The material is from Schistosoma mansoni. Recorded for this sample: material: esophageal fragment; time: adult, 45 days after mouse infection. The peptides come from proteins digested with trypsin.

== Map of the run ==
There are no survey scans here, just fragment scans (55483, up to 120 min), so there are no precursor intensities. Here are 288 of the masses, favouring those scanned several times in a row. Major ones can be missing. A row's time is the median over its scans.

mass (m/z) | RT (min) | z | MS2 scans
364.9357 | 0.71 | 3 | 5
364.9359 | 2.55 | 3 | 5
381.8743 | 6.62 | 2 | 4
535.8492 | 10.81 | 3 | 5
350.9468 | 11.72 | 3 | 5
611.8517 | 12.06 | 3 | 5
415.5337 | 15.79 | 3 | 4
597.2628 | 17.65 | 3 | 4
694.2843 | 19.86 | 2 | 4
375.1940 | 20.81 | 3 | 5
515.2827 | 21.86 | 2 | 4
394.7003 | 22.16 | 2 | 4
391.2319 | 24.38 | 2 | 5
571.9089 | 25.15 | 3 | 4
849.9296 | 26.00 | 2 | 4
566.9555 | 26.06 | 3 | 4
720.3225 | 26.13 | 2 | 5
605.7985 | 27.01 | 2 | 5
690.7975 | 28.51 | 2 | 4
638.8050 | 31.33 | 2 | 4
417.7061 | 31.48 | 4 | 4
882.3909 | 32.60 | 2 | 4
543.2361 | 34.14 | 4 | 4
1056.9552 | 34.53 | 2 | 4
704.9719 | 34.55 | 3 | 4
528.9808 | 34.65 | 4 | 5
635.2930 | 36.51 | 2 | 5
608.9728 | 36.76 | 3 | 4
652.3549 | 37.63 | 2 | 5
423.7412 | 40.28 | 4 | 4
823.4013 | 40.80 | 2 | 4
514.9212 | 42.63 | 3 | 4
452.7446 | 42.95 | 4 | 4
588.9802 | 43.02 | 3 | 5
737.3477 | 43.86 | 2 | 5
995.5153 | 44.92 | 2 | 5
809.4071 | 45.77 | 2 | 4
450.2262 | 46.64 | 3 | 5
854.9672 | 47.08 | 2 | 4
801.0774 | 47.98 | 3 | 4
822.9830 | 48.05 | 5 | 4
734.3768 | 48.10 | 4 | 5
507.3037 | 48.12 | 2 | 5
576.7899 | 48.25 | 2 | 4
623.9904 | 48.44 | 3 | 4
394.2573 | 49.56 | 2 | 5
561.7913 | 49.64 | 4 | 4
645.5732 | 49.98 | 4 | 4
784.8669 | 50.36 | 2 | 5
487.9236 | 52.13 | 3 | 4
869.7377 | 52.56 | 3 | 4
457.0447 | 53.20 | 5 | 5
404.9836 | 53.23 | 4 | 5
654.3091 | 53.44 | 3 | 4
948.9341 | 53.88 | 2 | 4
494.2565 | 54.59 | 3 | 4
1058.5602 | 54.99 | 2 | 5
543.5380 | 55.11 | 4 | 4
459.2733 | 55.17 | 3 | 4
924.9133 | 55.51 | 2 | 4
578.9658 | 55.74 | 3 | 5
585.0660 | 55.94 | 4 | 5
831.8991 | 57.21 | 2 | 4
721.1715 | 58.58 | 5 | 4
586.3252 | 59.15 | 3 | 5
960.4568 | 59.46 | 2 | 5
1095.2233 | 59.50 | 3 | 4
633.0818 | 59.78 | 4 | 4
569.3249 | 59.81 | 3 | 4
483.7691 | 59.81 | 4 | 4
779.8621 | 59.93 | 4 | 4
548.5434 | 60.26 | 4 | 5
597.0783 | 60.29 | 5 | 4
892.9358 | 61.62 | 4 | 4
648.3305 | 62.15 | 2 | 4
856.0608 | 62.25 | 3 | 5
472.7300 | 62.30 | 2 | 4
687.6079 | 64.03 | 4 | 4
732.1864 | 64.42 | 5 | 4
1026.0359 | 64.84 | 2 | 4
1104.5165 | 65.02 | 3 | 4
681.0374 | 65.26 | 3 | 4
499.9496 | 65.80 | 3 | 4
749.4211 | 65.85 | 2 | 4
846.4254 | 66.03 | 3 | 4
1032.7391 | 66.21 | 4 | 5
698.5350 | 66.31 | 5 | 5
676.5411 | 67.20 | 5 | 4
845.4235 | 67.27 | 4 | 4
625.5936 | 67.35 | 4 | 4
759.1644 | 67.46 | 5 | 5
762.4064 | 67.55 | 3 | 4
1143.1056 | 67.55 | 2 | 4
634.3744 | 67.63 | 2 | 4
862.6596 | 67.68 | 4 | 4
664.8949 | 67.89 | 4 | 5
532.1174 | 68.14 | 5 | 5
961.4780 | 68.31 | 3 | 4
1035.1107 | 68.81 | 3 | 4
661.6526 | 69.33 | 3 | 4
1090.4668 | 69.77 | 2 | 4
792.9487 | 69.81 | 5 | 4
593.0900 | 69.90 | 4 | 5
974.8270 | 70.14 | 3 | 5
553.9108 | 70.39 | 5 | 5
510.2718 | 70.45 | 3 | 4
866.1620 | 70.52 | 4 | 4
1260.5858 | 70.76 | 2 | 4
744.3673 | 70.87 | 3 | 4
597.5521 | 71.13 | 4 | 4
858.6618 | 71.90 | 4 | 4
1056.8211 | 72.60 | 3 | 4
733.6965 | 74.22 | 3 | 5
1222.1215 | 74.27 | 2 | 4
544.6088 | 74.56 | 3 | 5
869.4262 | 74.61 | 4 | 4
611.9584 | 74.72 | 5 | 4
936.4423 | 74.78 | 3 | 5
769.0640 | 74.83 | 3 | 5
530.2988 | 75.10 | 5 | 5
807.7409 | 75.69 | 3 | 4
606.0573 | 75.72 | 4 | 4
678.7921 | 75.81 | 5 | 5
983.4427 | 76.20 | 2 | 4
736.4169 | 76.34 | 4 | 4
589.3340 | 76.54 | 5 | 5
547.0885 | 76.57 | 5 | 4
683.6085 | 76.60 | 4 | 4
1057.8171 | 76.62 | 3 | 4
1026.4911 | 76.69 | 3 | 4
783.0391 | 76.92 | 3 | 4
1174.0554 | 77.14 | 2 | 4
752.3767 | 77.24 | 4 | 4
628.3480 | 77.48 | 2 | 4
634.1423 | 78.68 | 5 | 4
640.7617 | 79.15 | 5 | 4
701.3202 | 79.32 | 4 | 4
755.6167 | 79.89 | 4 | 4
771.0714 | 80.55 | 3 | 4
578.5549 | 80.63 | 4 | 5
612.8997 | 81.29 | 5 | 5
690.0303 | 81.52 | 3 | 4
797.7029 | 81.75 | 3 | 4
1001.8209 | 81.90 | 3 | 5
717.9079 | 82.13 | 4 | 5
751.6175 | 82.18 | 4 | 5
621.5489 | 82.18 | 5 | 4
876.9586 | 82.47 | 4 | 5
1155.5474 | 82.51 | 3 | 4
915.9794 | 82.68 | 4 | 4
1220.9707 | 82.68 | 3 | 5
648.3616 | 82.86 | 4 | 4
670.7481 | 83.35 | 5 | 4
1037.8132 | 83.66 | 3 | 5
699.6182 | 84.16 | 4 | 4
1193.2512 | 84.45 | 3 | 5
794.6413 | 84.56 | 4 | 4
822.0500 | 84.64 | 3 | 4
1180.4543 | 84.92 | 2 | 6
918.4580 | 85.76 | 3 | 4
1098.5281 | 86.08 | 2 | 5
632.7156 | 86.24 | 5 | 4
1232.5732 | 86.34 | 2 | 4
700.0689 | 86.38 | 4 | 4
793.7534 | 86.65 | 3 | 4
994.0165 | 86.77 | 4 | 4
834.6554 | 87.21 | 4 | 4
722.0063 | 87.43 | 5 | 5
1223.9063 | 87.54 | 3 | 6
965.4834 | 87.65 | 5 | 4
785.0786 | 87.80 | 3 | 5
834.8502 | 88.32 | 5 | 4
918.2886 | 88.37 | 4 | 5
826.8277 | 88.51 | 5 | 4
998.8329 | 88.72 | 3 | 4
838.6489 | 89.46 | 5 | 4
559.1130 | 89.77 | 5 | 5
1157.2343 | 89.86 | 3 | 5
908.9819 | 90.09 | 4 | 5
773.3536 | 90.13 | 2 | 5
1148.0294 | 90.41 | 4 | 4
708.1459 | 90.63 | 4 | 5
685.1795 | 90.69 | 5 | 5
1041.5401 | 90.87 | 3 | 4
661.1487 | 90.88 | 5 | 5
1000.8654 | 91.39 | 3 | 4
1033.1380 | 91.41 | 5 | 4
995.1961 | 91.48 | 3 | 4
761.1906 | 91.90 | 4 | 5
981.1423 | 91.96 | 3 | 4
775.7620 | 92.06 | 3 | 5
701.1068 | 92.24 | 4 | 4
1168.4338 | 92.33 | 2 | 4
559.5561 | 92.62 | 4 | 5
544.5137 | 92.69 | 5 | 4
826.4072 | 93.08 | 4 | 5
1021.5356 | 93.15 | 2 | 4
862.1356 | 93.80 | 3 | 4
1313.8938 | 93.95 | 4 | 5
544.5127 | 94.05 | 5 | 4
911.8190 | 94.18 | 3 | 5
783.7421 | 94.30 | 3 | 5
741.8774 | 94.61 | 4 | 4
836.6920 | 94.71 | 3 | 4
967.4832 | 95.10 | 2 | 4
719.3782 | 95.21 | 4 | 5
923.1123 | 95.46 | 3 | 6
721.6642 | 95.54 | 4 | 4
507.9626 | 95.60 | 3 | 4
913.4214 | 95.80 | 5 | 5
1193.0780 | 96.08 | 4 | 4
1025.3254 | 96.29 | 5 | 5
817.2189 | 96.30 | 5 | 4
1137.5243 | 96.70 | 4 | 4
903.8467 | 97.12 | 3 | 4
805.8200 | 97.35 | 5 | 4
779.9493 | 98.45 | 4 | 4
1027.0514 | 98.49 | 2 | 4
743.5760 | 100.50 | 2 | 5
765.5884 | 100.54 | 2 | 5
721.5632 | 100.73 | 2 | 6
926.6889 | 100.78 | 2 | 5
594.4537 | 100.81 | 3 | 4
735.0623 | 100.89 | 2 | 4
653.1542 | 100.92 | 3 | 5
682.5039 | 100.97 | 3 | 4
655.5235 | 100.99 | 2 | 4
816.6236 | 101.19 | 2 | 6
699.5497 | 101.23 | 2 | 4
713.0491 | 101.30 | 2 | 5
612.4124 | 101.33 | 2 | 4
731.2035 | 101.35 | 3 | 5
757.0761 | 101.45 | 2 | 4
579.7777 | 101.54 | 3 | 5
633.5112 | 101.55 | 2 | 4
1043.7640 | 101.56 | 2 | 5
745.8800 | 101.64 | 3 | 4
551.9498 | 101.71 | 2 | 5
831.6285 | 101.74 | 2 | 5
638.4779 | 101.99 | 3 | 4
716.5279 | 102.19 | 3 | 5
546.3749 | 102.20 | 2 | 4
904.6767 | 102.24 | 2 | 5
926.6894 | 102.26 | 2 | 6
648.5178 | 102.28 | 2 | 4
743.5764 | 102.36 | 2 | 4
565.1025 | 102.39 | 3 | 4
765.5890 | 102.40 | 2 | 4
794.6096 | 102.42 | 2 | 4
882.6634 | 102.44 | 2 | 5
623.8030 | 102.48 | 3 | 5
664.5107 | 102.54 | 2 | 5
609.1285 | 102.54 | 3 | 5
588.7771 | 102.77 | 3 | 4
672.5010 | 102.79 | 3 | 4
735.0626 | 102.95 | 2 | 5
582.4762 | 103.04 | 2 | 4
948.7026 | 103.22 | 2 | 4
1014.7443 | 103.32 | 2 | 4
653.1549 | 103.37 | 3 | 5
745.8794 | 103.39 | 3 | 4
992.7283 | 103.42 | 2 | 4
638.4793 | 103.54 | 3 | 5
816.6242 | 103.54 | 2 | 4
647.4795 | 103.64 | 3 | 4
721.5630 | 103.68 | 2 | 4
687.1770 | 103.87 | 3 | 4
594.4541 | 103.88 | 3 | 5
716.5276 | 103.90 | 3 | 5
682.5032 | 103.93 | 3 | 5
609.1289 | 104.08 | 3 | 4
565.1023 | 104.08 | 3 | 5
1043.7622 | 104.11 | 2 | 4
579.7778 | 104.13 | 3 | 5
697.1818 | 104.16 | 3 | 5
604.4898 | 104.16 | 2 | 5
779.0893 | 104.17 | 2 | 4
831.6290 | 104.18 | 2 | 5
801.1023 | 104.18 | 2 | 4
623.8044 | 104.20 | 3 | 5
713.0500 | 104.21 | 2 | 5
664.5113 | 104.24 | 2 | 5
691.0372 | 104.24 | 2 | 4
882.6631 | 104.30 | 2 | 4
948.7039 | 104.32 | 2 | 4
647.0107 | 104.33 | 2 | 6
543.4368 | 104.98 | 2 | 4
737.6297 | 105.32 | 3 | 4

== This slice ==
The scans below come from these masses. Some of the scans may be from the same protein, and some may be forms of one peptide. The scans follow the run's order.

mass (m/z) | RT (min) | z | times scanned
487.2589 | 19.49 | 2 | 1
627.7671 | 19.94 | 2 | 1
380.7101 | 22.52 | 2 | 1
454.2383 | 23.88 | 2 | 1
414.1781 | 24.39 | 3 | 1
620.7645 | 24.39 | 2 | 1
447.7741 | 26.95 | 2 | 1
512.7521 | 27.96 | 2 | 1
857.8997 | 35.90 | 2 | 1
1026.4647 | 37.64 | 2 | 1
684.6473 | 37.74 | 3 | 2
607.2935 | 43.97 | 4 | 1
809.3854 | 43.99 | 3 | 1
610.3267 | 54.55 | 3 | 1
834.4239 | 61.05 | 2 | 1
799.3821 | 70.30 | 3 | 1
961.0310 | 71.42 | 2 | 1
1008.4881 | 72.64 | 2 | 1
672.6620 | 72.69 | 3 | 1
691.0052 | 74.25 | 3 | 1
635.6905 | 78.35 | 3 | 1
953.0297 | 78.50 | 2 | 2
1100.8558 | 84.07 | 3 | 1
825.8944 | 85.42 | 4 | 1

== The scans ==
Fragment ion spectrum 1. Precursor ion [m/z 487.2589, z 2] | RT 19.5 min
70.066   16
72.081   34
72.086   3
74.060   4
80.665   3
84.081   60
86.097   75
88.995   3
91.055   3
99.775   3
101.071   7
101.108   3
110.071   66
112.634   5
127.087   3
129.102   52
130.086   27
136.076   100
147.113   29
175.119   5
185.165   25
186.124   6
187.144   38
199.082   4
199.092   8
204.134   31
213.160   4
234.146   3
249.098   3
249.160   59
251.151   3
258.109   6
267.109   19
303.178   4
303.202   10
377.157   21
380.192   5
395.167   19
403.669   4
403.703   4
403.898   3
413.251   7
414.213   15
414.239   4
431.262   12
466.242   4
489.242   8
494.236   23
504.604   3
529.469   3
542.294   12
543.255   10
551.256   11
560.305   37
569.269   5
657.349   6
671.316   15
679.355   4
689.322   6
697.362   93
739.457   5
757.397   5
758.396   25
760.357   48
Top candidate: YLHEQVGK (99%)
From: phosphoenolpyruvate carboxykinase (GTP) (G4V721)
Annotated peaks:
| m/z | ion |
|---|---|
| 147.113 | y1+ |
| 204.134 | y2+ |
| 303.202 | y3+ |
| 431.262 | y4+ |
| 560.305 | y5+ |
| 697.362 | y6+ |
| 414.213 | b3+ |
| 543.255 | b4+ |
| 671.316 | b5+ |
| 129.102 | y1-H2O+ |
| 130.086 | y1-NH3+ |
| 186.124 | y2-H2O+ |
| 413.251 | y4-H2O+ |
| 414.239 | y4-NH3+ |
| 542.294 | y5-H2O+ |
| 679.355 | y6-H2O+ |
| 249.160 | a2+ |
| 249.098 | int(HE-H2O) |
| 251.151 | int(LH) |
| 258.109 | int(EQ) |
| 267.109 | int(HE) |
| 377.157 | int(HEQ-H2O) |
| 380.192 | int(LHE) |
| 395.167 | int(HEQ) |
| 494.236 | int(HEQV) |
| 72.081 | immonium V |
| 84.081 | immonium K-NH3 |
| 86.097 | immonium L/I |
| 101.071 | immonium Q |
| 101.108 | immonium K |
| 110.071 | immonium H |
| 136.076 | immonium Y |

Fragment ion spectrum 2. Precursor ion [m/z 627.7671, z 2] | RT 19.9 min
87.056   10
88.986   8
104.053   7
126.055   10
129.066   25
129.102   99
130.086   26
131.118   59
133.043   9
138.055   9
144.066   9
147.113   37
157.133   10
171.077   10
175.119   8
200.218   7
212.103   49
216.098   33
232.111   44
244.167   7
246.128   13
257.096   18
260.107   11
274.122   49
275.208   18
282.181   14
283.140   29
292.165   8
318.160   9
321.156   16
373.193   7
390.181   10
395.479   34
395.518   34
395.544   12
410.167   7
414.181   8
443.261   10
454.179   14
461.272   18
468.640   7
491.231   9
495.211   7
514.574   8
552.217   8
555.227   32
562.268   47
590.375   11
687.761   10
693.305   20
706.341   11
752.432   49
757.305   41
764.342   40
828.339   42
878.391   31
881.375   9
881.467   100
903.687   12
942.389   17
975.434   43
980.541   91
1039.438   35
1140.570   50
Top candidate: TNPNAMATC(+57.02)M(+15.99)K (99%)
From: phosphoenolpyruvate carboxykinase (GTP) (G4V721)
Annotated peaks:
| m/z | ion |
|---|---|
| 147.113 | y1+ |
| 454.179 | y3+ |
| 555.227 | y4+ |
| 757.305 | y6+ |
| 828.339 | y7+ |
| 942.389 | y8+ |
| 1039.438 | y9+ |
| 216.098 | b2+ |
| 129.102 | y1-H2O+ |
| 130.086 | y1-NH3+ |
| 390.181 | y3-CH4SO+ |
| 491.231 | y4-CH4SO+ |
| 562.268 | y5-CH4SO+ |
| 693.305 | y6-CH4SO+ |
| 764.342 | y7-CH4SO+ |
| 878.391 | y8-CH4SO+ |
| 975.434 | y9-CH4SO+ |
| 410.167 | b4-NH3+ |
| 87.056 | immonium N |
| 104.053 | immonium M |
| 133.043 | immonium C(cam) |

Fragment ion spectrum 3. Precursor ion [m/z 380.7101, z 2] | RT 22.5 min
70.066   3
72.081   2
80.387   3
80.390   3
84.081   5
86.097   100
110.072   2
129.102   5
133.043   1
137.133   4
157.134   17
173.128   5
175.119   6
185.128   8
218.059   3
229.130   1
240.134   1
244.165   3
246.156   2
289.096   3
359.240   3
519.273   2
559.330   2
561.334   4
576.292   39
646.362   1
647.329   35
Top candidate: IAGC(+57.02)IAR (99%)
From: phosphoenolpyruvate carboxykinase (GTP) (G4V721)
Annotated peaks:
| m/z | ion |
|---|---|
| 175.119 | y1+ |
| 246.156 | y2+ |
| 359.240 | y3+ |
| 519.273 | y4+ |
| 576.292 | y5+ |
| 647.329 | y6+ |
| 185.128 | b2+ |
| 229.130 | y2-NH3+ |
| 157.134 | a2+ |
| 218.059 | int(GC(+57.02)) |
| 289.096 | int(AGC(+57.02)) |
| 86.097 | immonium L/I |
| 133.043 | immonium C(cam) |

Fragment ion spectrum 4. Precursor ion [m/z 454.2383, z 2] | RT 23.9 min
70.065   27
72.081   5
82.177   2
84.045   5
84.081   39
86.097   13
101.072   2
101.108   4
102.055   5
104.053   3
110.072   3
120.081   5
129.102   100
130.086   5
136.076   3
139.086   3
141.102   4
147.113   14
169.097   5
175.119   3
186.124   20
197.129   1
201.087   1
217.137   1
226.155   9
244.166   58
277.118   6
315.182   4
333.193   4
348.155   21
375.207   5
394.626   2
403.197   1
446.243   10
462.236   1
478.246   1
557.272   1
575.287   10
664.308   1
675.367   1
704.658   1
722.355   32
Top candidate: GKFEAMPK (99%)
From: phosphoenolpyruvate carboxykinase (GTP) (G4V721)
Annotated peaks:
| m/z | ion |
|---|---|
| 147.113 | y1+ |
| 244.166 | y2+ |
| 375.207 | y3+ |
| 446.243 | y4+ |
| 575.287 | y5+ |
| 722.355 | y6+ |
| 186.124 | b2+ |
| 333.193 | b3+ |
| 462.236 | b4+ |
| 664.308 | b6+ |
| 129.102 | y1-H2O+ |
| 130.086 | y1-NH3+ |
| 226.155 | y2-H2O+ |
| 557.272 | y5-H2O+ |
| 169.097 | b2-NH3+ |
| 315.182 | b3-H2O+ |
| 201.087 | int(EA) |
| 277.118 | int(FE) |
| 348.155 | int(FEA) |
| 70.065 | immonium P |
| 84.045 | immonium E-H2O |
| 84.081 | immonium K-NH3 |
| 101.108 | immonium K |
| 102.055 | immonium E |
| 104.053 | immonium M |
| 120.081 | immonium F |

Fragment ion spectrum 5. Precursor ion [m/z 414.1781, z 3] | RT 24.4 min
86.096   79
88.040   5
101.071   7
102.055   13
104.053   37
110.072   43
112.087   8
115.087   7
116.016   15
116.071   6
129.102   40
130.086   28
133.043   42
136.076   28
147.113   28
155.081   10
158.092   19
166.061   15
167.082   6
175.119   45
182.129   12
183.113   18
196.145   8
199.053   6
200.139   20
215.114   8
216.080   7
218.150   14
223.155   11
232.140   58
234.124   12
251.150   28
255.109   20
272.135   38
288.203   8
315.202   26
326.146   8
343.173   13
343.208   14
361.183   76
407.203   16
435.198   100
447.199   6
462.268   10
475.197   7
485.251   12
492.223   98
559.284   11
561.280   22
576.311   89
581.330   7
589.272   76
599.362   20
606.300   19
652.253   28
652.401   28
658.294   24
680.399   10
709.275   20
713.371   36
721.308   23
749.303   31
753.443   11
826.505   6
Top candidate: DRYPGC(+57.02)MEGR (99%)
From: phosphoenolpyruvate carboxykinase (GTP) (G4V721)
Annotated peaks:
| m/z | ion |
|---|---|
| 175.119 | y1+ |
| 232.140 | y2+ |
| 361.183 | y3+ |
| 492.223 | y4+ |
| 652.253 | y5+ |
| 709.275 | y6+ |
| 272.135 | b2+ |
| 435.198 | b3+ |
| 589.272 | b5+ |
| 749.303 | b6+ |
| 158.092 | y1-NH3+ |
| 215.114 | y2-NH3+ |
| 343.173 | y3-H2O+ |
| 475.197 | y4-NH3+ |
| 255.109 | b2-NH3+ |
| 88.040 | a1+ |
| 407.203 | a3+ |
| 561.280 | a5+ |
| 721.308 | a6+ |
| 155.081 | int(PG) |
| 102.055 | immonium E |
| 104.053 | immonium M |
| 112.087 | immonium R-NH3 |
| 133.043 | immonium C(cam) |
| 136.076 | immonium Y |

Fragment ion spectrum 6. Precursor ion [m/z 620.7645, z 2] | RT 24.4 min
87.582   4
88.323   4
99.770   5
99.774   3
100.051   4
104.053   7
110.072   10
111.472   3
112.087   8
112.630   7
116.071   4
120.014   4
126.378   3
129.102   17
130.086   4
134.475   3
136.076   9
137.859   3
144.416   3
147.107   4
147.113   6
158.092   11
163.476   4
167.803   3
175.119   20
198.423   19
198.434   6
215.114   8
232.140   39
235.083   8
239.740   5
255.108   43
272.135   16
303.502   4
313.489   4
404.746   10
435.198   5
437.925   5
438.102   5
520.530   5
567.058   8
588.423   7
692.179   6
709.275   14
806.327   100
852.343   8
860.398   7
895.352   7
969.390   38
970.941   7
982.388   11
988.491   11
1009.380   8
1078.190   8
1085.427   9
The same neutral mass as scan 5, in a different charge state and at about the same time. Shared peaks include scan 5's b2+, b3+, y1+, y2+ and y6+.
Top candidate: DRYPGC(+57.02)MEGR (99%)
From: phosphoenolpyruvate carboxykinase (GTP) (G4V721)
Annotated peaks:
| m/z | ion |
|---|---|
| 175.119 | y1+ |
| 232.140 | y2+ |
| 709.275 | y6+ |
| 806.327 | y7+ |
| 969.390 | y8+ |
| 272.135 | b2+ |
| 435.198 | b3+ |
| 1009.380 | b8+ |
| 158.092 | y1-NH3+ |
| 215.114 | y2-NH3+ |
| 255.108 | b2-NH3+ |
| 104.053 | immonium M |
| 112.087 | immonium R-NH3 |
| 136.076 | immonium Y |

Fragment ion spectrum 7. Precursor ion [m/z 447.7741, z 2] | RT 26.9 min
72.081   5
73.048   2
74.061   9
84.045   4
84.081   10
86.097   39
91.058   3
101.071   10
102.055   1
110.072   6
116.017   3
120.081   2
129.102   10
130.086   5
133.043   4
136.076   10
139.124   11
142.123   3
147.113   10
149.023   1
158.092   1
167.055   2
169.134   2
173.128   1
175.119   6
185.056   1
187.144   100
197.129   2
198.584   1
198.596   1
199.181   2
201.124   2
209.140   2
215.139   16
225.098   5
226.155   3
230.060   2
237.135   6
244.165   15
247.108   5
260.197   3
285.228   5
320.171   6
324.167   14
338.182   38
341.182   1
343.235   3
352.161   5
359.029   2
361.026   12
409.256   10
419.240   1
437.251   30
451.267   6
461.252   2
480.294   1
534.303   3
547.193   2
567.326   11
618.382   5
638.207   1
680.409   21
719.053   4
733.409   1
Top candidate: TIISHVPK (99%)
From: phosphoenolpyruvate carboxykinase (GTP) (G4V721)
Annotated peaks:
| m/z | ion |
|---|---|
| 147.113 | y1+ |
| 244.165 | y2+ |
| 343.235 | y3+ |
| 480.294 | y4+ |
| 567.326 | y5+ |
| 680.409 | y6+ |
| 215.139 | b2+ |
| 129.102 | y1-H2O+ |
| 130.086 | y1-NH3+ |
| 226.155 | y2-H2O+ |
| 197.129 | b2-H2O+ |
| 534.303 | b5-H2O+ |
| 74.061 | a1+ |
| 187.144 | a2+ |
| 173.128 | int(IS-CO) |
| 201.124 | int(IS) |
| 209.140 | int(HV-CO) |
| 225.098 | int(SH) |
| 237.135 | int(HV) |
| 320.171 | int(ISH-H2O) |
| 324.167 | int(SHV) |
| 338.182 | int(ISH) |
| 437.251 | int(ISHV) |
| 451.267 | int(IISH) |
| 72.081 | immonium V |
| 84.081 | immonium K-NH3 |
| 86.097 | immonium L/I |
| 110.072 | immonium H |

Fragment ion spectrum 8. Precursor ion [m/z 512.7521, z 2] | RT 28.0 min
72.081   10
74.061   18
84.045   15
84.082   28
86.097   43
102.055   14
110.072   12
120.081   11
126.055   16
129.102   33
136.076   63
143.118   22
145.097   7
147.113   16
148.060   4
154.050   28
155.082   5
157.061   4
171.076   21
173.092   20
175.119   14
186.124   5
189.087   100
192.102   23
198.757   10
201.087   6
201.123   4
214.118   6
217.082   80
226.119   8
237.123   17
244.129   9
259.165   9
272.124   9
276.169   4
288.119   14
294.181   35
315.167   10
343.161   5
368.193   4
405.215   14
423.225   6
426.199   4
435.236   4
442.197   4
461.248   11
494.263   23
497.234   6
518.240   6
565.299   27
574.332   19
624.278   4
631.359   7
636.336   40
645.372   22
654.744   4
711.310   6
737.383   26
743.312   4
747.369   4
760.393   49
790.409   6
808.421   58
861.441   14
Top candidate: SEATAAAEFK (99%)
From: phosphoenolpyruvate carboxykinase (GTP) (G4V721)
Annotated peaks:
| m/z | ion |
|---|---|
| 147.113 | y1+ |
| 294.181 | y2+ |
| 423.225 | y3+ |
| 494.263 | y4+ |
| 565.299 | y5+ |
| 636.336 | y6+ |
| 737.383 | y7+ |
| 808.421 | y8+ |
| 217.082 | b2+ |
| 288.119 | b3+ |
| 129.102 | y1-H2O+ |
| 405.215 | y3-H2O+ |
| 790.409 | y8-H2O+ |
| 442.197 | b5-H2O+ |
| 189.087 | a2+ |
| 145.097 | int(AT-CO) |
| 155.082 | int(AT-H2O) |
| 173.092 | int(AT) |
| 201.087 | int(EA) |
| 214.118 | int(AAA) |
| 226.119 | int(ATA-H2O) |
| 244.129 | int(ATA) |
| 272.124 | int(AAE) |
| 315.167 | int(ATAA) |
| 343.161 | int(AAAE) |
| 74.061 | immonium T |
| 84.045 | immonium E-H2O |
| 84.082 | immonium K-NH3 |
| 102.055 | immonium E |
| 120.081 | immonium F |
Probably co-isolated: YTDALNATR (2+), giving y1+ 175.119, y2+ 276.169, y4+ 461.248, y5+ 574.332, y6+ 645.372, y7+ 760.393, y8+ 861.441

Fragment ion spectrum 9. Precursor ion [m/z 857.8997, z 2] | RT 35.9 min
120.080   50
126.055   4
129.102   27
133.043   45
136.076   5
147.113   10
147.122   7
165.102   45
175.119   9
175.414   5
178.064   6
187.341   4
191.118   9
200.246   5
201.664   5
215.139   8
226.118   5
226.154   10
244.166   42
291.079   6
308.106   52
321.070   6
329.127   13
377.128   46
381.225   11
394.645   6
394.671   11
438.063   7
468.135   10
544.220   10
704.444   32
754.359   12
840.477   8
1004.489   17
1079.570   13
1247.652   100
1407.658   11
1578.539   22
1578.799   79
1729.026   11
Top candidate: FC(+57.02)C(+57.02)PASQC(+57.02)PIIHPK (99%)
From: phosphoenolpyruvate carboxykinase (GTP) (G4V721)
Annotated peaks:
| m/z | ion |
|---|---|
| 147.113 | y1+ |
| 244.166 | y2+ |
| 381.225 | y3+ |
| 704.444 | y6+ |
| 1079.570 | y9+ |
| 1247.652 | y11+ |
| 308.106 | b2+ |
| 468.135 | b3+ |
| 129.102 | y1-H2O+ |
| 226.154 | y2-H2O+ |
| 321.070 | int(C(+57.02)C(+57.02)) |
| 329.127 | int(C(+57.02)PA) |
| 544.220 | int(PASQC(+57.02)) |
| 120.080 | immonium F |
| 133.043 | immonium C(cam) |

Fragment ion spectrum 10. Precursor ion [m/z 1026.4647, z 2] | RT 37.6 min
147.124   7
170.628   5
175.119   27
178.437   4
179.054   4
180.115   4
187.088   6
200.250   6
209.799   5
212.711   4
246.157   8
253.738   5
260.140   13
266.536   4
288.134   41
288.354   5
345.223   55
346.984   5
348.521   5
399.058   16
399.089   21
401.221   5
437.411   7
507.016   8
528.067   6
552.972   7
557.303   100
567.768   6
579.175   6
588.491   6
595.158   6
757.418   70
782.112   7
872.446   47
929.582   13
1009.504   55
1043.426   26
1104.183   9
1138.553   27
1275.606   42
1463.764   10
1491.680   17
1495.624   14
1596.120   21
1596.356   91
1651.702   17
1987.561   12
Top candidate: TWIC(+57.02)SEHEHDTVPDVAR (99%)
From: phosphoenolpyruvate carboxykinase (GTP) (G4V721)
Annotated peaks:
| m/z | ion |
|---|---|
| 175.119 | y1+ |
| 246.157 | y2+ |
| 345.223 | y3+ |
| 557.303 | y5+ |
| 757.418 | y7+ |
| 872.446 | y8+ |
| 1009.504 | y9+ |
| 1138.553 | y10+ |
| 1275.606 | y11+ |
| 1491.680 | y13+ |
| 1651.702 | y14+ |
| 288.134 | b2+ |
| 401.221 | b3+ |
| 1043.426 | b8+ |
| 1495.624 | b12+ |
| 260.140 | a2+ |

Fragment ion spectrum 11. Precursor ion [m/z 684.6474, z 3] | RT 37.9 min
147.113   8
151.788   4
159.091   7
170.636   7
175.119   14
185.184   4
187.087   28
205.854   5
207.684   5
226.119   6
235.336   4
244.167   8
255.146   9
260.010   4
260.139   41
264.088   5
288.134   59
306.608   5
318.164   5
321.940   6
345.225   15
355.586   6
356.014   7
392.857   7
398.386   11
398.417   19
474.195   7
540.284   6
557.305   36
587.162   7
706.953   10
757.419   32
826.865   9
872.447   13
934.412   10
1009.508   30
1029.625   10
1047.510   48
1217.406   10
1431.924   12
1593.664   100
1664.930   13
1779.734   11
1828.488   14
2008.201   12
The same neutral mass as scan 10, in a different charge state and at about the same time. Shared peaks include scan 10's b2+, y1+, y3+, y5+, y7+, y8+ and y9+.
Top candidate: TWIC(+57.02)SEHEHDTVPDVAR (90%)
From: phosphoenolpyruvate carboxykinase (GTP) (G4V721)
Annotated peaks:
| m/z | ion |
|---|---|
| 175.119 | y1+ |
| 345.225 | y3+ |
| 557.305 | y5+ |
| 757.419 | y7+ |
| 872.447 | y8+ |
| 1009.508 | y9+ |
| 288.134 | b2+ |
| 540.284 | y5-NH3+ |
| 260.139 | a2+ |
| 159.091 | immonium W |

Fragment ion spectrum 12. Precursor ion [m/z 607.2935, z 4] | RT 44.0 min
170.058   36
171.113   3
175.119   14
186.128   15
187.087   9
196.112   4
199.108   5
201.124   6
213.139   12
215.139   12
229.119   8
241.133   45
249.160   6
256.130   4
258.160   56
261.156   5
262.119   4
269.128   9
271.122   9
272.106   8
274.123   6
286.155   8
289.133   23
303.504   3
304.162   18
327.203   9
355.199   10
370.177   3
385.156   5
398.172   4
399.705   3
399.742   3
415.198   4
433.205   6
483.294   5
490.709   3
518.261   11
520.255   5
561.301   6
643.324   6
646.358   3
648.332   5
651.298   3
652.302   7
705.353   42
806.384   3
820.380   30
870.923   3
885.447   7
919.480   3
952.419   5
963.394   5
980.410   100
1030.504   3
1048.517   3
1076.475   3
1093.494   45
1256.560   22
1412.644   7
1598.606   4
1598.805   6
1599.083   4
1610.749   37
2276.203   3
Top candidate: WVEIC(+57.02)KPTGVYIC(+57.02)DGSKEER (99%)
From: phosphoenolpyruvate carboxykinase (GTP) (G4V721)
Annotated peaks:
| m/z | ion |
|---|---|
| 175.119 | y1+ |
| 304.162 | y2+ |
| 433.205 | y3+ |
| 561.301 | y4+ |
| 648.332 | y5+ |
| 705.353 | y6+ |
| 820.380 | y7+ |
| 980.410 | y8+ |
| 490.709 | y8++ |
| 1093.494 | y9+ |
| 1256.560 | y10+ |
| 1412.644 | y12+ |
| 1610.749 | y14+ |
| 286.155 | b2+ |
| 415.198 | b3+ |
| 1076.475 | y9-NH3+ |
| 399.705 | b6-H2O++ |
| 258.160 | a2+ |
| 171.113 | int(PT-CO) |
| 199.108 | int(PT) |
| 201.124 | int(VE-CO) |
| 229.119 | int(VE) |
| 256.130 | int(PTG) |
| 274.123 | int(IC(+57.02)) |
| 289.133 | int(C(+57.02)K) |
| 327.203 | int(KPT) |
| 355.199 | int(PTGV) |
| 518.261 | int(PTGVY) |

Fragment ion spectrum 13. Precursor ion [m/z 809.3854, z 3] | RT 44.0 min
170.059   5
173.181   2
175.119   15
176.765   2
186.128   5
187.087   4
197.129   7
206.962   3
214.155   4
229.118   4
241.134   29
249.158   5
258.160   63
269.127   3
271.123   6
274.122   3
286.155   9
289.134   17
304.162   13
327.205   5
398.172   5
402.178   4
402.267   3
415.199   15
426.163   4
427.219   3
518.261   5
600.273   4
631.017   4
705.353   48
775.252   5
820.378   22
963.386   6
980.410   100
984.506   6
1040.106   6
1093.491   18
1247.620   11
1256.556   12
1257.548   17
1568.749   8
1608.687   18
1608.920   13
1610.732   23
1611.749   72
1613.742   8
The same neutral mass as scan 12, in a different charge state and at about the same time. Shared peaks include that scan's b3+, y1+, y2+, y6+, y7+, y8+, y9+ and y10+.
Top candidate: WVEIC(+57.02)KPTGVYIC(+57.02)DGSKEER (99%)
From: phosphoenolpyruvate carboxykinase (GTP) (G4V721)
Annotated peaks:
| m/z | ion |
|---|---|
| 175.119 | y1+ |
| 304.162 | y2+ |
| 705.353 | y6+ |
| 820.378 | y7+ |
| 980.410 | y8+ |
| 1093.491 | y9+ |
| 1256.556 | y10+ |
| 286.155 | b2+ |
| 415.199 | b3+ |
| 402.178 | y7-NH3++ |
| 963.386 | y8-NH3+ |
| 258.160 | a2+ |
| 229.118 | int(VE) |
| 274.122 | int(IC(+57.02)) |
| 289.134 | int(C(+57.02)K) |
| 327.205 | int(KPT) |
| 518.261 | int(PTGVY) |

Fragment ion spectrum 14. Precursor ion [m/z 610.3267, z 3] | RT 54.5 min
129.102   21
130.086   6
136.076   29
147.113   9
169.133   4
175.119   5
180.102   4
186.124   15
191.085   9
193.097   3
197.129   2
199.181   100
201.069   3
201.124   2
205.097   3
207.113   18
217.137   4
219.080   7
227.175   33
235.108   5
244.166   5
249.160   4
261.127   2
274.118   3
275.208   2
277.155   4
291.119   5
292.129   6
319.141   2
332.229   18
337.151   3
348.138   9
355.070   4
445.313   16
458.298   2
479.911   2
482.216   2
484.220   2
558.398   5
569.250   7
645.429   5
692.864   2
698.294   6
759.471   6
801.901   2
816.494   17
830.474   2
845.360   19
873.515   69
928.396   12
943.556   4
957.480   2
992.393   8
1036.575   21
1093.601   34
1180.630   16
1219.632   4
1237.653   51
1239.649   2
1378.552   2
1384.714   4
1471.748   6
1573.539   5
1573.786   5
Top candidate: LIMSFGSGYGGNSLLGKK (99%)
From: phosphoenolpyruvate carboxykinase (GTP) (G4V721)
Annotated peaks:
| m/z | ion |
|---|---|
| 147.113 | y1+ |
| 275.208 | y2+ |
| 332.229 | y3+ |
| 445.313 | y4+ |
| 558.398 | y5+ |
| 645.429 | y6+ |
| 759.471 | y7+ |
| 816.494 | y8+ |
| 873.515 | y9+ |
| 1036.575 | y10+ |
| 1093.601 | y11+ |
| 1180.630 | y12+ |
| 1237.653 | y13+ |
| 1384.714 | y14+ |
| 692.864 | y14++ |
| 1471.748 | y15+ |
| 801.901 | y16++ |
| 227.175 | b2+ |
| 129.102 | y1-H2O+ |
| 130.086 | y1-NH3+ |
| 1219.632 | y13-H2O+ |
| 199.181 | a2+ |
| 186.124 | int(GK) |
| 191.085 | int(MS-CO) |
| 201.069 | int(MS-H2O) |
| 201.124 | int(SL) |
| 205.097 | int(FG) |
| 207.113 | int(SF-CO) |
| 219.080 | int(MS) |
| 235.108 | int(SF) |
| 274.118 | int(SFG-H2O) |
| 292.129 | int(SFG) |
| 136.076 | immonium Y |

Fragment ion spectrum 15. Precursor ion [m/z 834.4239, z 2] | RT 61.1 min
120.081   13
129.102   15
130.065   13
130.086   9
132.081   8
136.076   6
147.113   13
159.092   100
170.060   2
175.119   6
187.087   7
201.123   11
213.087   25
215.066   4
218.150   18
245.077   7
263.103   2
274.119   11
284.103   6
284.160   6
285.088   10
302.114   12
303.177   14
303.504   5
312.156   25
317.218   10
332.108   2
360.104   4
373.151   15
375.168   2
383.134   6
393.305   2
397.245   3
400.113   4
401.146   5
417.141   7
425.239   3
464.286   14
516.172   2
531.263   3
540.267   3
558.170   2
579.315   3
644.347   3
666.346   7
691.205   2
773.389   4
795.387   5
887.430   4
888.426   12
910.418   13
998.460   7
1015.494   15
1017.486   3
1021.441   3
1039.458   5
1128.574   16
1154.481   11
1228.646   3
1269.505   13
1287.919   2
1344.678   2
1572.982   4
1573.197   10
Top candidate: DLPDVIQNELNNQR (90%)
From: phosphoenolpyruvate carboxykinase (GTP) (G4V721)
Annotated peaks:
| m/z | ion |
|---|---|
| 175.119 | y1+ |
| 303.177 | y2+ |
| 531.263 | y4+ |
| 644.347 | y5+ |
| 773.389 | y6+ |
| 887.430 | y7+ |
| 1015.494 | y8+ |
| 1128.574 | y9+ |
| 540.267 | b5+ |
| 998.460 | y8-NH3+ |
| 201.123 | a2+ |

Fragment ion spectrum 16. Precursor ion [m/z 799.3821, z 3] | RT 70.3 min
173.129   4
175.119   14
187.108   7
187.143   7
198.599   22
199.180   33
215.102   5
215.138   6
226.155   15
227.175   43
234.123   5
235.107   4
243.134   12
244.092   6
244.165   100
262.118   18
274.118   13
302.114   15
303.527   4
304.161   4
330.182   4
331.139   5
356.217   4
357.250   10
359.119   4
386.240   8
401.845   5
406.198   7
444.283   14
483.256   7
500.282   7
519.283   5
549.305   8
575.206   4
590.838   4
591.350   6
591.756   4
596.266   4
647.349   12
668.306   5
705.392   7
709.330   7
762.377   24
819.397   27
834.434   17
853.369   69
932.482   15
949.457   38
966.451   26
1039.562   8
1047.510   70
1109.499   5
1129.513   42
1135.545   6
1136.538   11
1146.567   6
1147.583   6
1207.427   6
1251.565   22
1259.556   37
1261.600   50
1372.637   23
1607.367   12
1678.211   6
Top candidate: KGSINFDGLDVDWDENFSLPK (99%)
From: phosphoenolpyruvate carboxykinase (GTP) (G4V721)
Annotated peaks:
| m/z | ion |
|---|---|
| 244.165 | y2+ |
| 357.250 | y3+ |
| 444.283 | y4+ |
| 591.350 | y5+ |
| 705.392 | y6+ |
| 834.434 | y7+ |
| 949.457 | y8+ |
| 1135.545 | y9+ |
| 386.240 | b4+ |
| 500.282 | b5+ |
| 647.349 | b6+ |
| 762.377 | b7+ |
| 819.397 | b8+ |
| 932.482 | b9+ |
| 1047.510 | b10+ |
| 1146.567 | b11+ |
| 1261.600 | b12+ |
| 226.155 | y2-H2O+ |
| 483.256 | b5-NH3+ |
| 187.108 | int(DV-CO) |
| 215.102 | int(DV) |
| 234.123 | int(NF-CO) |
| 235.107 | int(FS) |
| 244.092 | int(EN) |
| 262.118 | int(NF) |
| 274.118 | int(DW-CO) |
| 302.114 | int(DW) |
| 359.119 | int(DEN) |
Probably co-isolated: LLLEYLGEAYEER (2+), giving y1+ 175.119, b2+ 227.175, y2+ 304.161, y4+ 596.266, y7+ 853.369, y8+ 966.451, y9+ 1129.513

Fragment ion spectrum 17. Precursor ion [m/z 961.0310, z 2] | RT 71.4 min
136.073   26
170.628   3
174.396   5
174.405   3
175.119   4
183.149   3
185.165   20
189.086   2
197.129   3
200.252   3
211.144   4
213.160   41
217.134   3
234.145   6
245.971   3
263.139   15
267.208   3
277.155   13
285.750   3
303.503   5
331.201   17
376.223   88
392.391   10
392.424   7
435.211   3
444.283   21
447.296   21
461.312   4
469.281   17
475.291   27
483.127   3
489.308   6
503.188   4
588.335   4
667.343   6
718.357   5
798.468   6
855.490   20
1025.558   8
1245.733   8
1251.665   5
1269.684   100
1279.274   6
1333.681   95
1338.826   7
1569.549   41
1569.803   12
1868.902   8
Top candidate: VLYVIPFSM(+15.99)GPIGSPLSK (99%)
From: phosphoenolpyruvate carboxykinase (GTP) (G4V721)
Annotated peaks:
| m/z | ion |
|---|---|
| 234.145 | y2+ |
| 444.283 | y4+ |
| 588.335 | y6+ |
| 798.468 | y8+ |
| 855.490 | y9+ |
| 1333.681 | y13+ |
| 667.343 | y13++ |
| 213.160 | b2+ |
| 376.223 | b3+ |
| 475.291 | b4+ |
| 1025.558 | y11-CH4SO+ |
| 1269.684 | y13-CH4SO+ |
| 185.165 | a2+ |
| 447.296 | a4+ |
| 183.149 | int(IP-CO) |
| 211.144 | int(IP) |
| 263.139 | int(YV) |
| 277.155 | int(LY) |
| 489.308 | int(LYVI) |
| 136.073 | immonium Y |

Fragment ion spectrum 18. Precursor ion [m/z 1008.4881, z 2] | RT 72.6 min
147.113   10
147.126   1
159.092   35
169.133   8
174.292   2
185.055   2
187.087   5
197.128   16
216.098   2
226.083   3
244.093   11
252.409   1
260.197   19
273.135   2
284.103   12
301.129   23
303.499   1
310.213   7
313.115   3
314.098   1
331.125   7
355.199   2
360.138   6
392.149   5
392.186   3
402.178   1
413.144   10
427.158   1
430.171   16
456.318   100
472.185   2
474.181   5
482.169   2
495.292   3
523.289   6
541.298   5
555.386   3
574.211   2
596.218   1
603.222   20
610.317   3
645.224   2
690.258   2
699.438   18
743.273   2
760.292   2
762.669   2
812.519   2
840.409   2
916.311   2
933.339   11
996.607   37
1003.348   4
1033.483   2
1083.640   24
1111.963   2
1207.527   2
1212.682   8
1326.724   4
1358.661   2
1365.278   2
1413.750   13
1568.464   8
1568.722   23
Top candidate: (+42.01)-MWNESNESPSLGSVPVIK (99%)
From: phosphoenolpyruvate carboxykinase (GTP) (G4V721)
Annotated peaks:
| m/z | ion |
|---|---|
| 147.113 | y1+ |
| 260.197 | y2+ |
| 456.318 | y4+ |
| 555.386 | y5+ |
| 699.438 | y7+ |
| 812.519 | y8+ |
| 996.607 | y10+ |
| 1083.640 | y11+ |
| 1212.682 | y12+ |
| 1326.724 | y13+ |
| 1413.750 | y14+ |
| 360.138 | b2+ |
| 474.181 | b3+ |
| 603.222 | b4+ |
| 690.258 | b5+ |
| 933.339 | b7+ |
| 916.311 | b7-NH3+ |
| 1003.348 | b8-NH3+ |
| 169.133 | int(VP-CO) |
| 197.128 | int(VP) |
| 216.098 | int(NE-CO) |
| 226.083 | int(NE-H2O) |
| 244.093 | int(NE) |
| 273.135 | int(WN-CO) |
| 301.129 | int(WN) |
| 310.213 | int(PVI) |
| 313.115 | int(NES-H2O) |
| 331.125 | int(NES) |
| 355.199 | int(PSLG) |
| 430.171 | int(WNE) |
| 541.298 | int(PSLGSV) |
| 159.092 | immonium W |

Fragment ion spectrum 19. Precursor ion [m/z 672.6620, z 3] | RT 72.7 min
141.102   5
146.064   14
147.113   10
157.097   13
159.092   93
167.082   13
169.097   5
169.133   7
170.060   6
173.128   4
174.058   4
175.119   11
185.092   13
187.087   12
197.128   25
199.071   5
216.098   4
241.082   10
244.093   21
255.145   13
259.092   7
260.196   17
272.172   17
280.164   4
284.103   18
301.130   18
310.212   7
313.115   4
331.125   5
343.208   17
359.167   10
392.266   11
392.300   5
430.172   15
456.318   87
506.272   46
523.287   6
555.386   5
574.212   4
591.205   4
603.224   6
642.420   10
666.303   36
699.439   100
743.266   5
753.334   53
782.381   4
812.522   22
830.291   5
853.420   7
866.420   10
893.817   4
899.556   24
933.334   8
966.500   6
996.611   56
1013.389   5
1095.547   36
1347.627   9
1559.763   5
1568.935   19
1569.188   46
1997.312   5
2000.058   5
Same neutral mass as scan 18, at another charge and at about the same time. Shared peaks include that scan's b7+, y1+, y2+, y4+, y5+, y7+, y8+ and y10+.
Top candidate: (+42.01)-MWNESNESPSLGSVPVIK (99%)
From: phosphoenolpyruvate carboxykinase (GTP) (G4V721)
Annotated peaks:
| m/z | ion |
|---|---|
| 147.113 | y1+ |
| 260.196 | y2+ |
| 456.318 | y4+ |
| 555.386 | y5+ |
| 642.420 | y6+ |
| 699.439 | y7+ |
| 812.522 | y8+ |
| 899.556 | y9+ |
| 996.611 | y10+ |
| 174.058 | b1+ |
| 603.224 | b4+ |
| 933.334 | b7+ |
| 146.064 | a1+ |
| 157.097 | int(SP-CO) |
| 167.082 | int(SP-H2O) |
| 169.133 | int(VP-CO) |
| 185.092 | int(SP) |
| 197.128 | int(VP) |
| 216.098 | int(NE-CO) |
| 244.093 | int(NE) |
| 301.130 | int(WN) |
| 310.212 | int(PVI) |
| 313.115 | int(NES-H2O) |
| 331.125 | int(NES) |
| 430.172 | int(WNE) |
| 159.092 | immonium W |
Probably co-isolated: RSDFLYALEHDVKPAFGASEEELSC(+57.02)YAPR (5+), giving y1+ 175.119, y2+ 272.172, y3+ 343.208, b3+ 359.167, y4+ 506.272, y5+ 666.303, y6+ 753.334, b6+ 782.381, b7+ 853.420, y7+ 866.420, b8+ 966.500, b9+ 1095.547, b11+ 1347.627

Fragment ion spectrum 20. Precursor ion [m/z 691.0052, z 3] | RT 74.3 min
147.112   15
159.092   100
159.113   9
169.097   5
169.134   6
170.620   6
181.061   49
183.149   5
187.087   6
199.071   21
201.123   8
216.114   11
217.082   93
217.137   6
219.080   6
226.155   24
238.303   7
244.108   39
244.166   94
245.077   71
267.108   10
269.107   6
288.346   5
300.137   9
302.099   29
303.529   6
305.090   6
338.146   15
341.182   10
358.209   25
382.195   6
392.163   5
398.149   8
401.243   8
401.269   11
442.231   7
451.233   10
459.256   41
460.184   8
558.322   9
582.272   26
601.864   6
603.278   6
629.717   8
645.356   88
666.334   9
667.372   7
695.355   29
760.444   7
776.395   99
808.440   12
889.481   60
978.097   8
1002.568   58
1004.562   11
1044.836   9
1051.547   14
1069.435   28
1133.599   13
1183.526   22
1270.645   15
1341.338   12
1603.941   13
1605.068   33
Top candidate: DEGWLAEHMLIMSVTNPK (99%)
From: phosphoenolpyruvate carboxykinase (GTP) (G4V721)
Annotated peaks:
| m/z | ion |
|---|---|
| 147.112 | y1+ |
| 244.166 | y2+ |
| 358.209 | y3+ |
| 459.256 | y4+ |
| 558.322 | y5+ |
| 645.356 | y6+ |
| 776.395 | y7+ |
| 889.481 | y8+ |
| 1002.568 | y9+ |
| 1133.599 | y10+ |
| 245.077 | b2+ |
| 302.099 | b3+ |
| 1069.435 | b9+ |
| 226.155 | y2-H2O+ |
| 341.182 | y3-NH3+ |
| 442.231 | y4-NH3+ |
| 217.082 | a2+ |
| 201.123 | int(VT) |
| 216.114 | int(GW-CO) |
| 219.080 | int(MS) |
| 244.108 | int(GW) |
| 267.108 | int(EH) |
| 269.107 | int(HM) |
| 338.146 | int(AEH) |
| 398.149 | int(EHM) |
| 451.233 | int(LAEH) |
| 159.092 | immonium W |

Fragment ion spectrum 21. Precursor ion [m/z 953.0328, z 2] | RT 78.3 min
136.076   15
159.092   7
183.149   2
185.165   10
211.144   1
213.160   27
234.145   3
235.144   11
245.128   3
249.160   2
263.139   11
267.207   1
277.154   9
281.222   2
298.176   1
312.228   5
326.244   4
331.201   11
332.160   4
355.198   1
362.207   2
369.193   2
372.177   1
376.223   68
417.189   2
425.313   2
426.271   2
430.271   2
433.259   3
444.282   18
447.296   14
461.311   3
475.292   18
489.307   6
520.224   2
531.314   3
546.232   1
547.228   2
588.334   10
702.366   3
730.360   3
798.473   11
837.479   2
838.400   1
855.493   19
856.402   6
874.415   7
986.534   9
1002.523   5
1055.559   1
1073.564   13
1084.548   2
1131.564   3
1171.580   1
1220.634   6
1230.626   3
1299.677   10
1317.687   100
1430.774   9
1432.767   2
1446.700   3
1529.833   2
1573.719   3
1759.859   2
Against scan 17, this peptide measures about 16.00 Da lighter. Shared peaks include that scan's b2+, b3+, b4+, y2+, y4+, y6+, y8+ and y9+. Shifted by that mass: scan 17's y13+ to 1317.687.
Top candidate: VLYVIPFSMGPIGSPLSK (99%)
From: phosphoenolpyruvate carboxykinase (GTP) (G4V721)
Annotated peaks:
| m/z | ion |
|---|---|
| 234.145 | y2+ |
| 444.282 | y4+ |
| 531.314 | y5+ |
| 588.334 | y6+ |
| 798.473 | y8+ |
| 855.493 | y9+ |
| 986.534 | y10+ |
| 1073.564 | y11+ |
| 1220.634 | y12+ |
| 1317.687 | y13+ |
| 1430.774 | y14+ |
| 1529.833 | y15+ |
| 213.160 | b2+ |
| 376.223 | b3+ |
| 475.292 | b4+ |
| 426.271 | y4-H2O+ |
| 837.479 | y9-H2O+ |
| 1055.559 | y11-H2O+ |
| 1299.677 | y13-H2O+ |
| 185.165 | a2+ |
| 447.296 | a4+ |
| 183.149 | int(IP-CO) |
| 211.144 | int(IP) |
| 235.144 | int(YV-CO) |
| 245.128 | int(PF) |
| 249.160 | int(LY-CO) |
| 263.139 | int(YV) |
| 277.154 | int(LY) |
| 298.176 | int(SPL) |
| 332.160 | int(PFS) |
| 355.198 | int(PIGS) |
| 489.307 | int(LYVI) |
| 520.224 | int(PFSMG) |
| 136.076 | immonium Y |
Probably co-isolated: LSWLQEDLIAEISEVEPDTSRGEIK (3+), giving y9+ 1002.523, y10+ 1131.564, y11+ 1230.626, y13+ 1446.700, y16+ 1759.859

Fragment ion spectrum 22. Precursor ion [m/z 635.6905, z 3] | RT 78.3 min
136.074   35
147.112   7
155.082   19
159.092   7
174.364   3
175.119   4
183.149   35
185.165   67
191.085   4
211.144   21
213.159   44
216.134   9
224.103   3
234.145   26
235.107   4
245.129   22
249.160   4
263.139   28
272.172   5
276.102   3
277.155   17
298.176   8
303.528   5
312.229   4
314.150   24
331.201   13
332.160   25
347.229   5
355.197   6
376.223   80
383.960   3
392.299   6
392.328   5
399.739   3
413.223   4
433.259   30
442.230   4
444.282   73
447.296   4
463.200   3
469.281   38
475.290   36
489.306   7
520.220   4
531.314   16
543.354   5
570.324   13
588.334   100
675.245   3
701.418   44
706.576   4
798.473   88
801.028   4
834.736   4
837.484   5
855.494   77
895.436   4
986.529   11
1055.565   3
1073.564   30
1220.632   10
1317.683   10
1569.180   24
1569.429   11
Same neutral mass as scan 21, in a different charge state and at about the same time. The peaks in common include that scan's y5+, y6+, y8+, y9+, y10+, y11+, y12+ and y13+.
Top candidate: VLYVIPFSMGPIGSPLSK (99%)
From: phosphoenolpyruvate carboxykinase (GTP) (G4V721)
Annotated peaks:
| m/z | ion |
|---|---|
| 147.112 | y1+ |
| 234.145 | y2+ |
| 347.229 | y3+ |
| 444.282 | y4+ |
| 531.314 | y5+ |
| 588.334 | y6+ |
| 701.418 | y7+ |
| 798.473 | y8+ |
| 399.739 | y8++ |
| 855.494 | y9+ |
| 986.529 | y10+ |
| 1073.564 | y11+ |
| 1220.632 | y12+ |
| 1317.683 | y13+ |
| 213.159 | b2+ |
| 376.223 | b3+ |
| 475.290 | b4+ |
| 216.134 | y2-H2O+ |
| 570.324 | y6-H2O+ |
| 837.484 | y9-H2O+ |
| 185.165 | a2+ |
| 447.296 | a4+ |
| 155.082 | int(GP) |
| 183.149 | int(IP-CO) |
| 211.144 | int(IP) |
| 235.107 | int(FS) |
| 245.129 | int(PF) |
| 249.160 | int(LY-CO) |
| 263.139 | int(YV) |
| 276.102 | int(SMG) |
| 277.155 | int(LY) |
| 298.176 | int(SPL) |
| 314.150 | int(PFS-H2O) |
| 332.160 | int(PFS) |
| 355.197 | int(PIGS) |
| 463.200 | int(PFSM) |
| 489.306 | int(LYVI) |
| 520.220 | int(PFSMG) |
| 136.074 | immonium Y |

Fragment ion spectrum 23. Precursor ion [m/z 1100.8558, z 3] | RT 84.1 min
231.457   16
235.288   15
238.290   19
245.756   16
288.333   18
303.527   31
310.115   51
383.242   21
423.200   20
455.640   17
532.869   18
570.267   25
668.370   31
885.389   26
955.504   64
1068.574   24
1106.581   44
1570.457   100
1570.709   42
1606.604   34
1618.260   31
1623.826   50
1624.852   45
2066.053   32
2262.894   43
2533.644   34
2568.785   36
Top candidate: DGHIFWEGLEDQYSPDTEIITWLGDHVK (90%)
From: phosphoenolpyruvate carboxykinase (GTP) (G4V721)
Annotated peaks:
| m/z | ion |
|---|---|
| 383.242 | y3+ |
| 668.370 | y6+ |
| 955.504 | y8+ |
| 1068.574 | y9+ |
| 1623.826 | y14+ |
| 310.115 | b3+ |
| 423.200 | b4+ |
| 570.267 | b5+ |
| 885.389 | b7+ |

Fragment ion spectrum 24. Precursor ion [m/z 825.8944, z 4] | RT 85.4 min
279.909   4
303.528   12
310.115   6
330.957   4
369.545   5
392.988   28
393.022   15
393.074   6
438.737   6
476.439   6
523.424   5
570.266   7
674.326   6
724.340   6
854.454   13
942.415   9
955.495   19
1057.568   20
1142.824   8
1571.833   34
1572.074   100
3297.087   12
Same neutral mass as scan 23, at another charge. Recurring here: that scan's b3+, b5+ and y8+.
Top candidate: DGHIFWEGLEDQYSPDTEIITWLGDHVK (60%)
From: phosphoenolpyruvate carboxykinase (GTP) (G4V721), if the peptide is right
Annotated peaks:
| m/z | ion |
|---|---|
| 854.454 | y7+ |
| 955.495 | y8+ |
| 310.115 | b3+ |
| 570.266 | b5+ |
| 942.415 | b8+ |

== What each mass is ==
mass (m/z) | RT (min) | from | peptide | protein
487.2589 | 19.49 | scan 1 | YLHEQVGK | phosphoenolpyruvate carboxykinase (GTP) (G4V721)
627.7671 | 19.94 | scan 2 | TNPNAMATC(+57.02)M(+15.99)K | phosphoenolpyruvate carboxykinase (GTP) (G4V721)
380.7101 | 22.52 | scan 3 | IAGC(+57.02)IAR | phosphoenolpyruvate carboxykinase (GTP) (G4V721)
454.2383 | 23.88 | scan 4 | GKFEAMPK | phosphoenolpyruvate carboxykinase (GTP) (G4V721)
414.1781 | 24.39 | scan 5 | DRYPGC(+57.02)MEGR | phosphoenolpyruvate carboxykinase (GTP) (G4V721)
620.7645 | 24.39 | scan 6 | DRYPGC(+57.02)MEGR | phosphoenolpyruvate carboxykinase (GTP) (G4V721)
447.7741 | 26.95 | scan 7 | TIISHVPK | phosphoenolpyruvate carboxykinase (GTP) (G4V721)
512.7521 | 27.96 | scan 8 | SEATAAAEFK | phosphoenolpyruvate carboxykinase (GTP) (G4V721)
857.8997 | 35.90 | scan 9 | FC(+57.02)C(+57.02)PASQC(+57.02)PIIHPK | phosphoenolpyruvate carboxykinase (GTP) (G4V721)
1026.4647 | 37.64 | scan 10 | TWIC(+57.02)SEHEHDTVPDVAR | phosphoenolpyruvate carboxykinase (GTP) (G4V721)
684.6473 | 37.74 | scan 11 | TWIC(+57.02)SEHEHDTVPDVAR | phosphoenolpyruvate carboxykinase (GTP) (G4V721)
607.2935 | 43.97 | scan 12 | WVEIC(+57.02)KPTGVYIC(+57.02)DGSKEER | phosphoenolpyruvate carboxykinase (GTP) (G4V721)
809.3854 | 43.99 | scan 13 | WVEIC(+57.02)KPTGVYIC(+57.02)DGSKEER | phosphoenolpyruvate carboxykinase (GTP) (G4V721)
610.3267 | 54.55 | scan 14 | LIMSFGSGYGGNSLLGKK | phosphoenolpyruvate carboxykinase (GTP) (G4V721)
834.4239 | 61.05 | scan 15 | DLPDVIQNELNNQR | phosphoenolpyruvate carboxykinase (GTP) (G4V721)
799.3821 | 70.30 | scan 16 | KGSINFDGLDVDWDENFSLPK | phosphoenolpyruvate carboxykinase (GTP) (G4V721)
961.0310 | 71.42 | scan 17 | VLYVIPFSM(+15.99)GPIGSPLSK | phosphoenolpyruvate carboxykinase (GTP) (G4V721)
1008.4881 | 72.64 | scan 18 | (+42.01)-MWNESNESPSLGSVPVIK | phosphoenolpyruvate carboxykinase (GTP) (G4V721)
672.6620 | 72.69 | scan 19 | (+42.01)-MWNESNESPSLGSVPVIK | phosphoenolpyruvate carboxykinase (GTP) (G4V721)
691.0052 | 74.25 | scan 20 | DEGWLAEHMLIMSVTNPK | phosphoenolpyruvate carboxykinase (GTP) (G4V721)
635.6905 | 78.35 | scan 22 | VLYVIPFSMGPIGSPLSK | phosphoenolpyruvate carboxykinase (GTP) (G4V721)
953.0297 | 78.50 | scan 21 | VLYVIPFSMGPIGSPLSK | phosphoenolpyruvate carboxykinase (GTP) (G4V721)
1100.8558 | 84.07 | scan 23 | DGHIFWEGLEDQYSPDTEIITWLGDHVK | phosphoenolpyruvate carboxykinase (GTP) (G4V721)
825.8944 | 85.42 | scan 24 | DGHIFWEGLEDQYSPDTEIITWLGDHVK (uncertain) | phosphoenolpyruvate carboxykinase (GTP) (G4V721), if the peptide is right

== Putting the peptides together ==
- Scans 1, 2, 3, 4, 5, 6, 7, 8, 9, 10, 11, 12, 13, 14, 15, 16, 17, 18, 19, 20, 21, 22 and 23: 17 peptides of phosphoenolpyruvate carboxykinase (GTP) (G4V721). These scans cover residues 1-26, 35-54, 93-109, 130-157, 220-227, 230-247, 253-277, 346-356, 368-395, 411-424, 467-476, 565-585 and 598-619 of its 626 residues. Scan 24 may belong here too.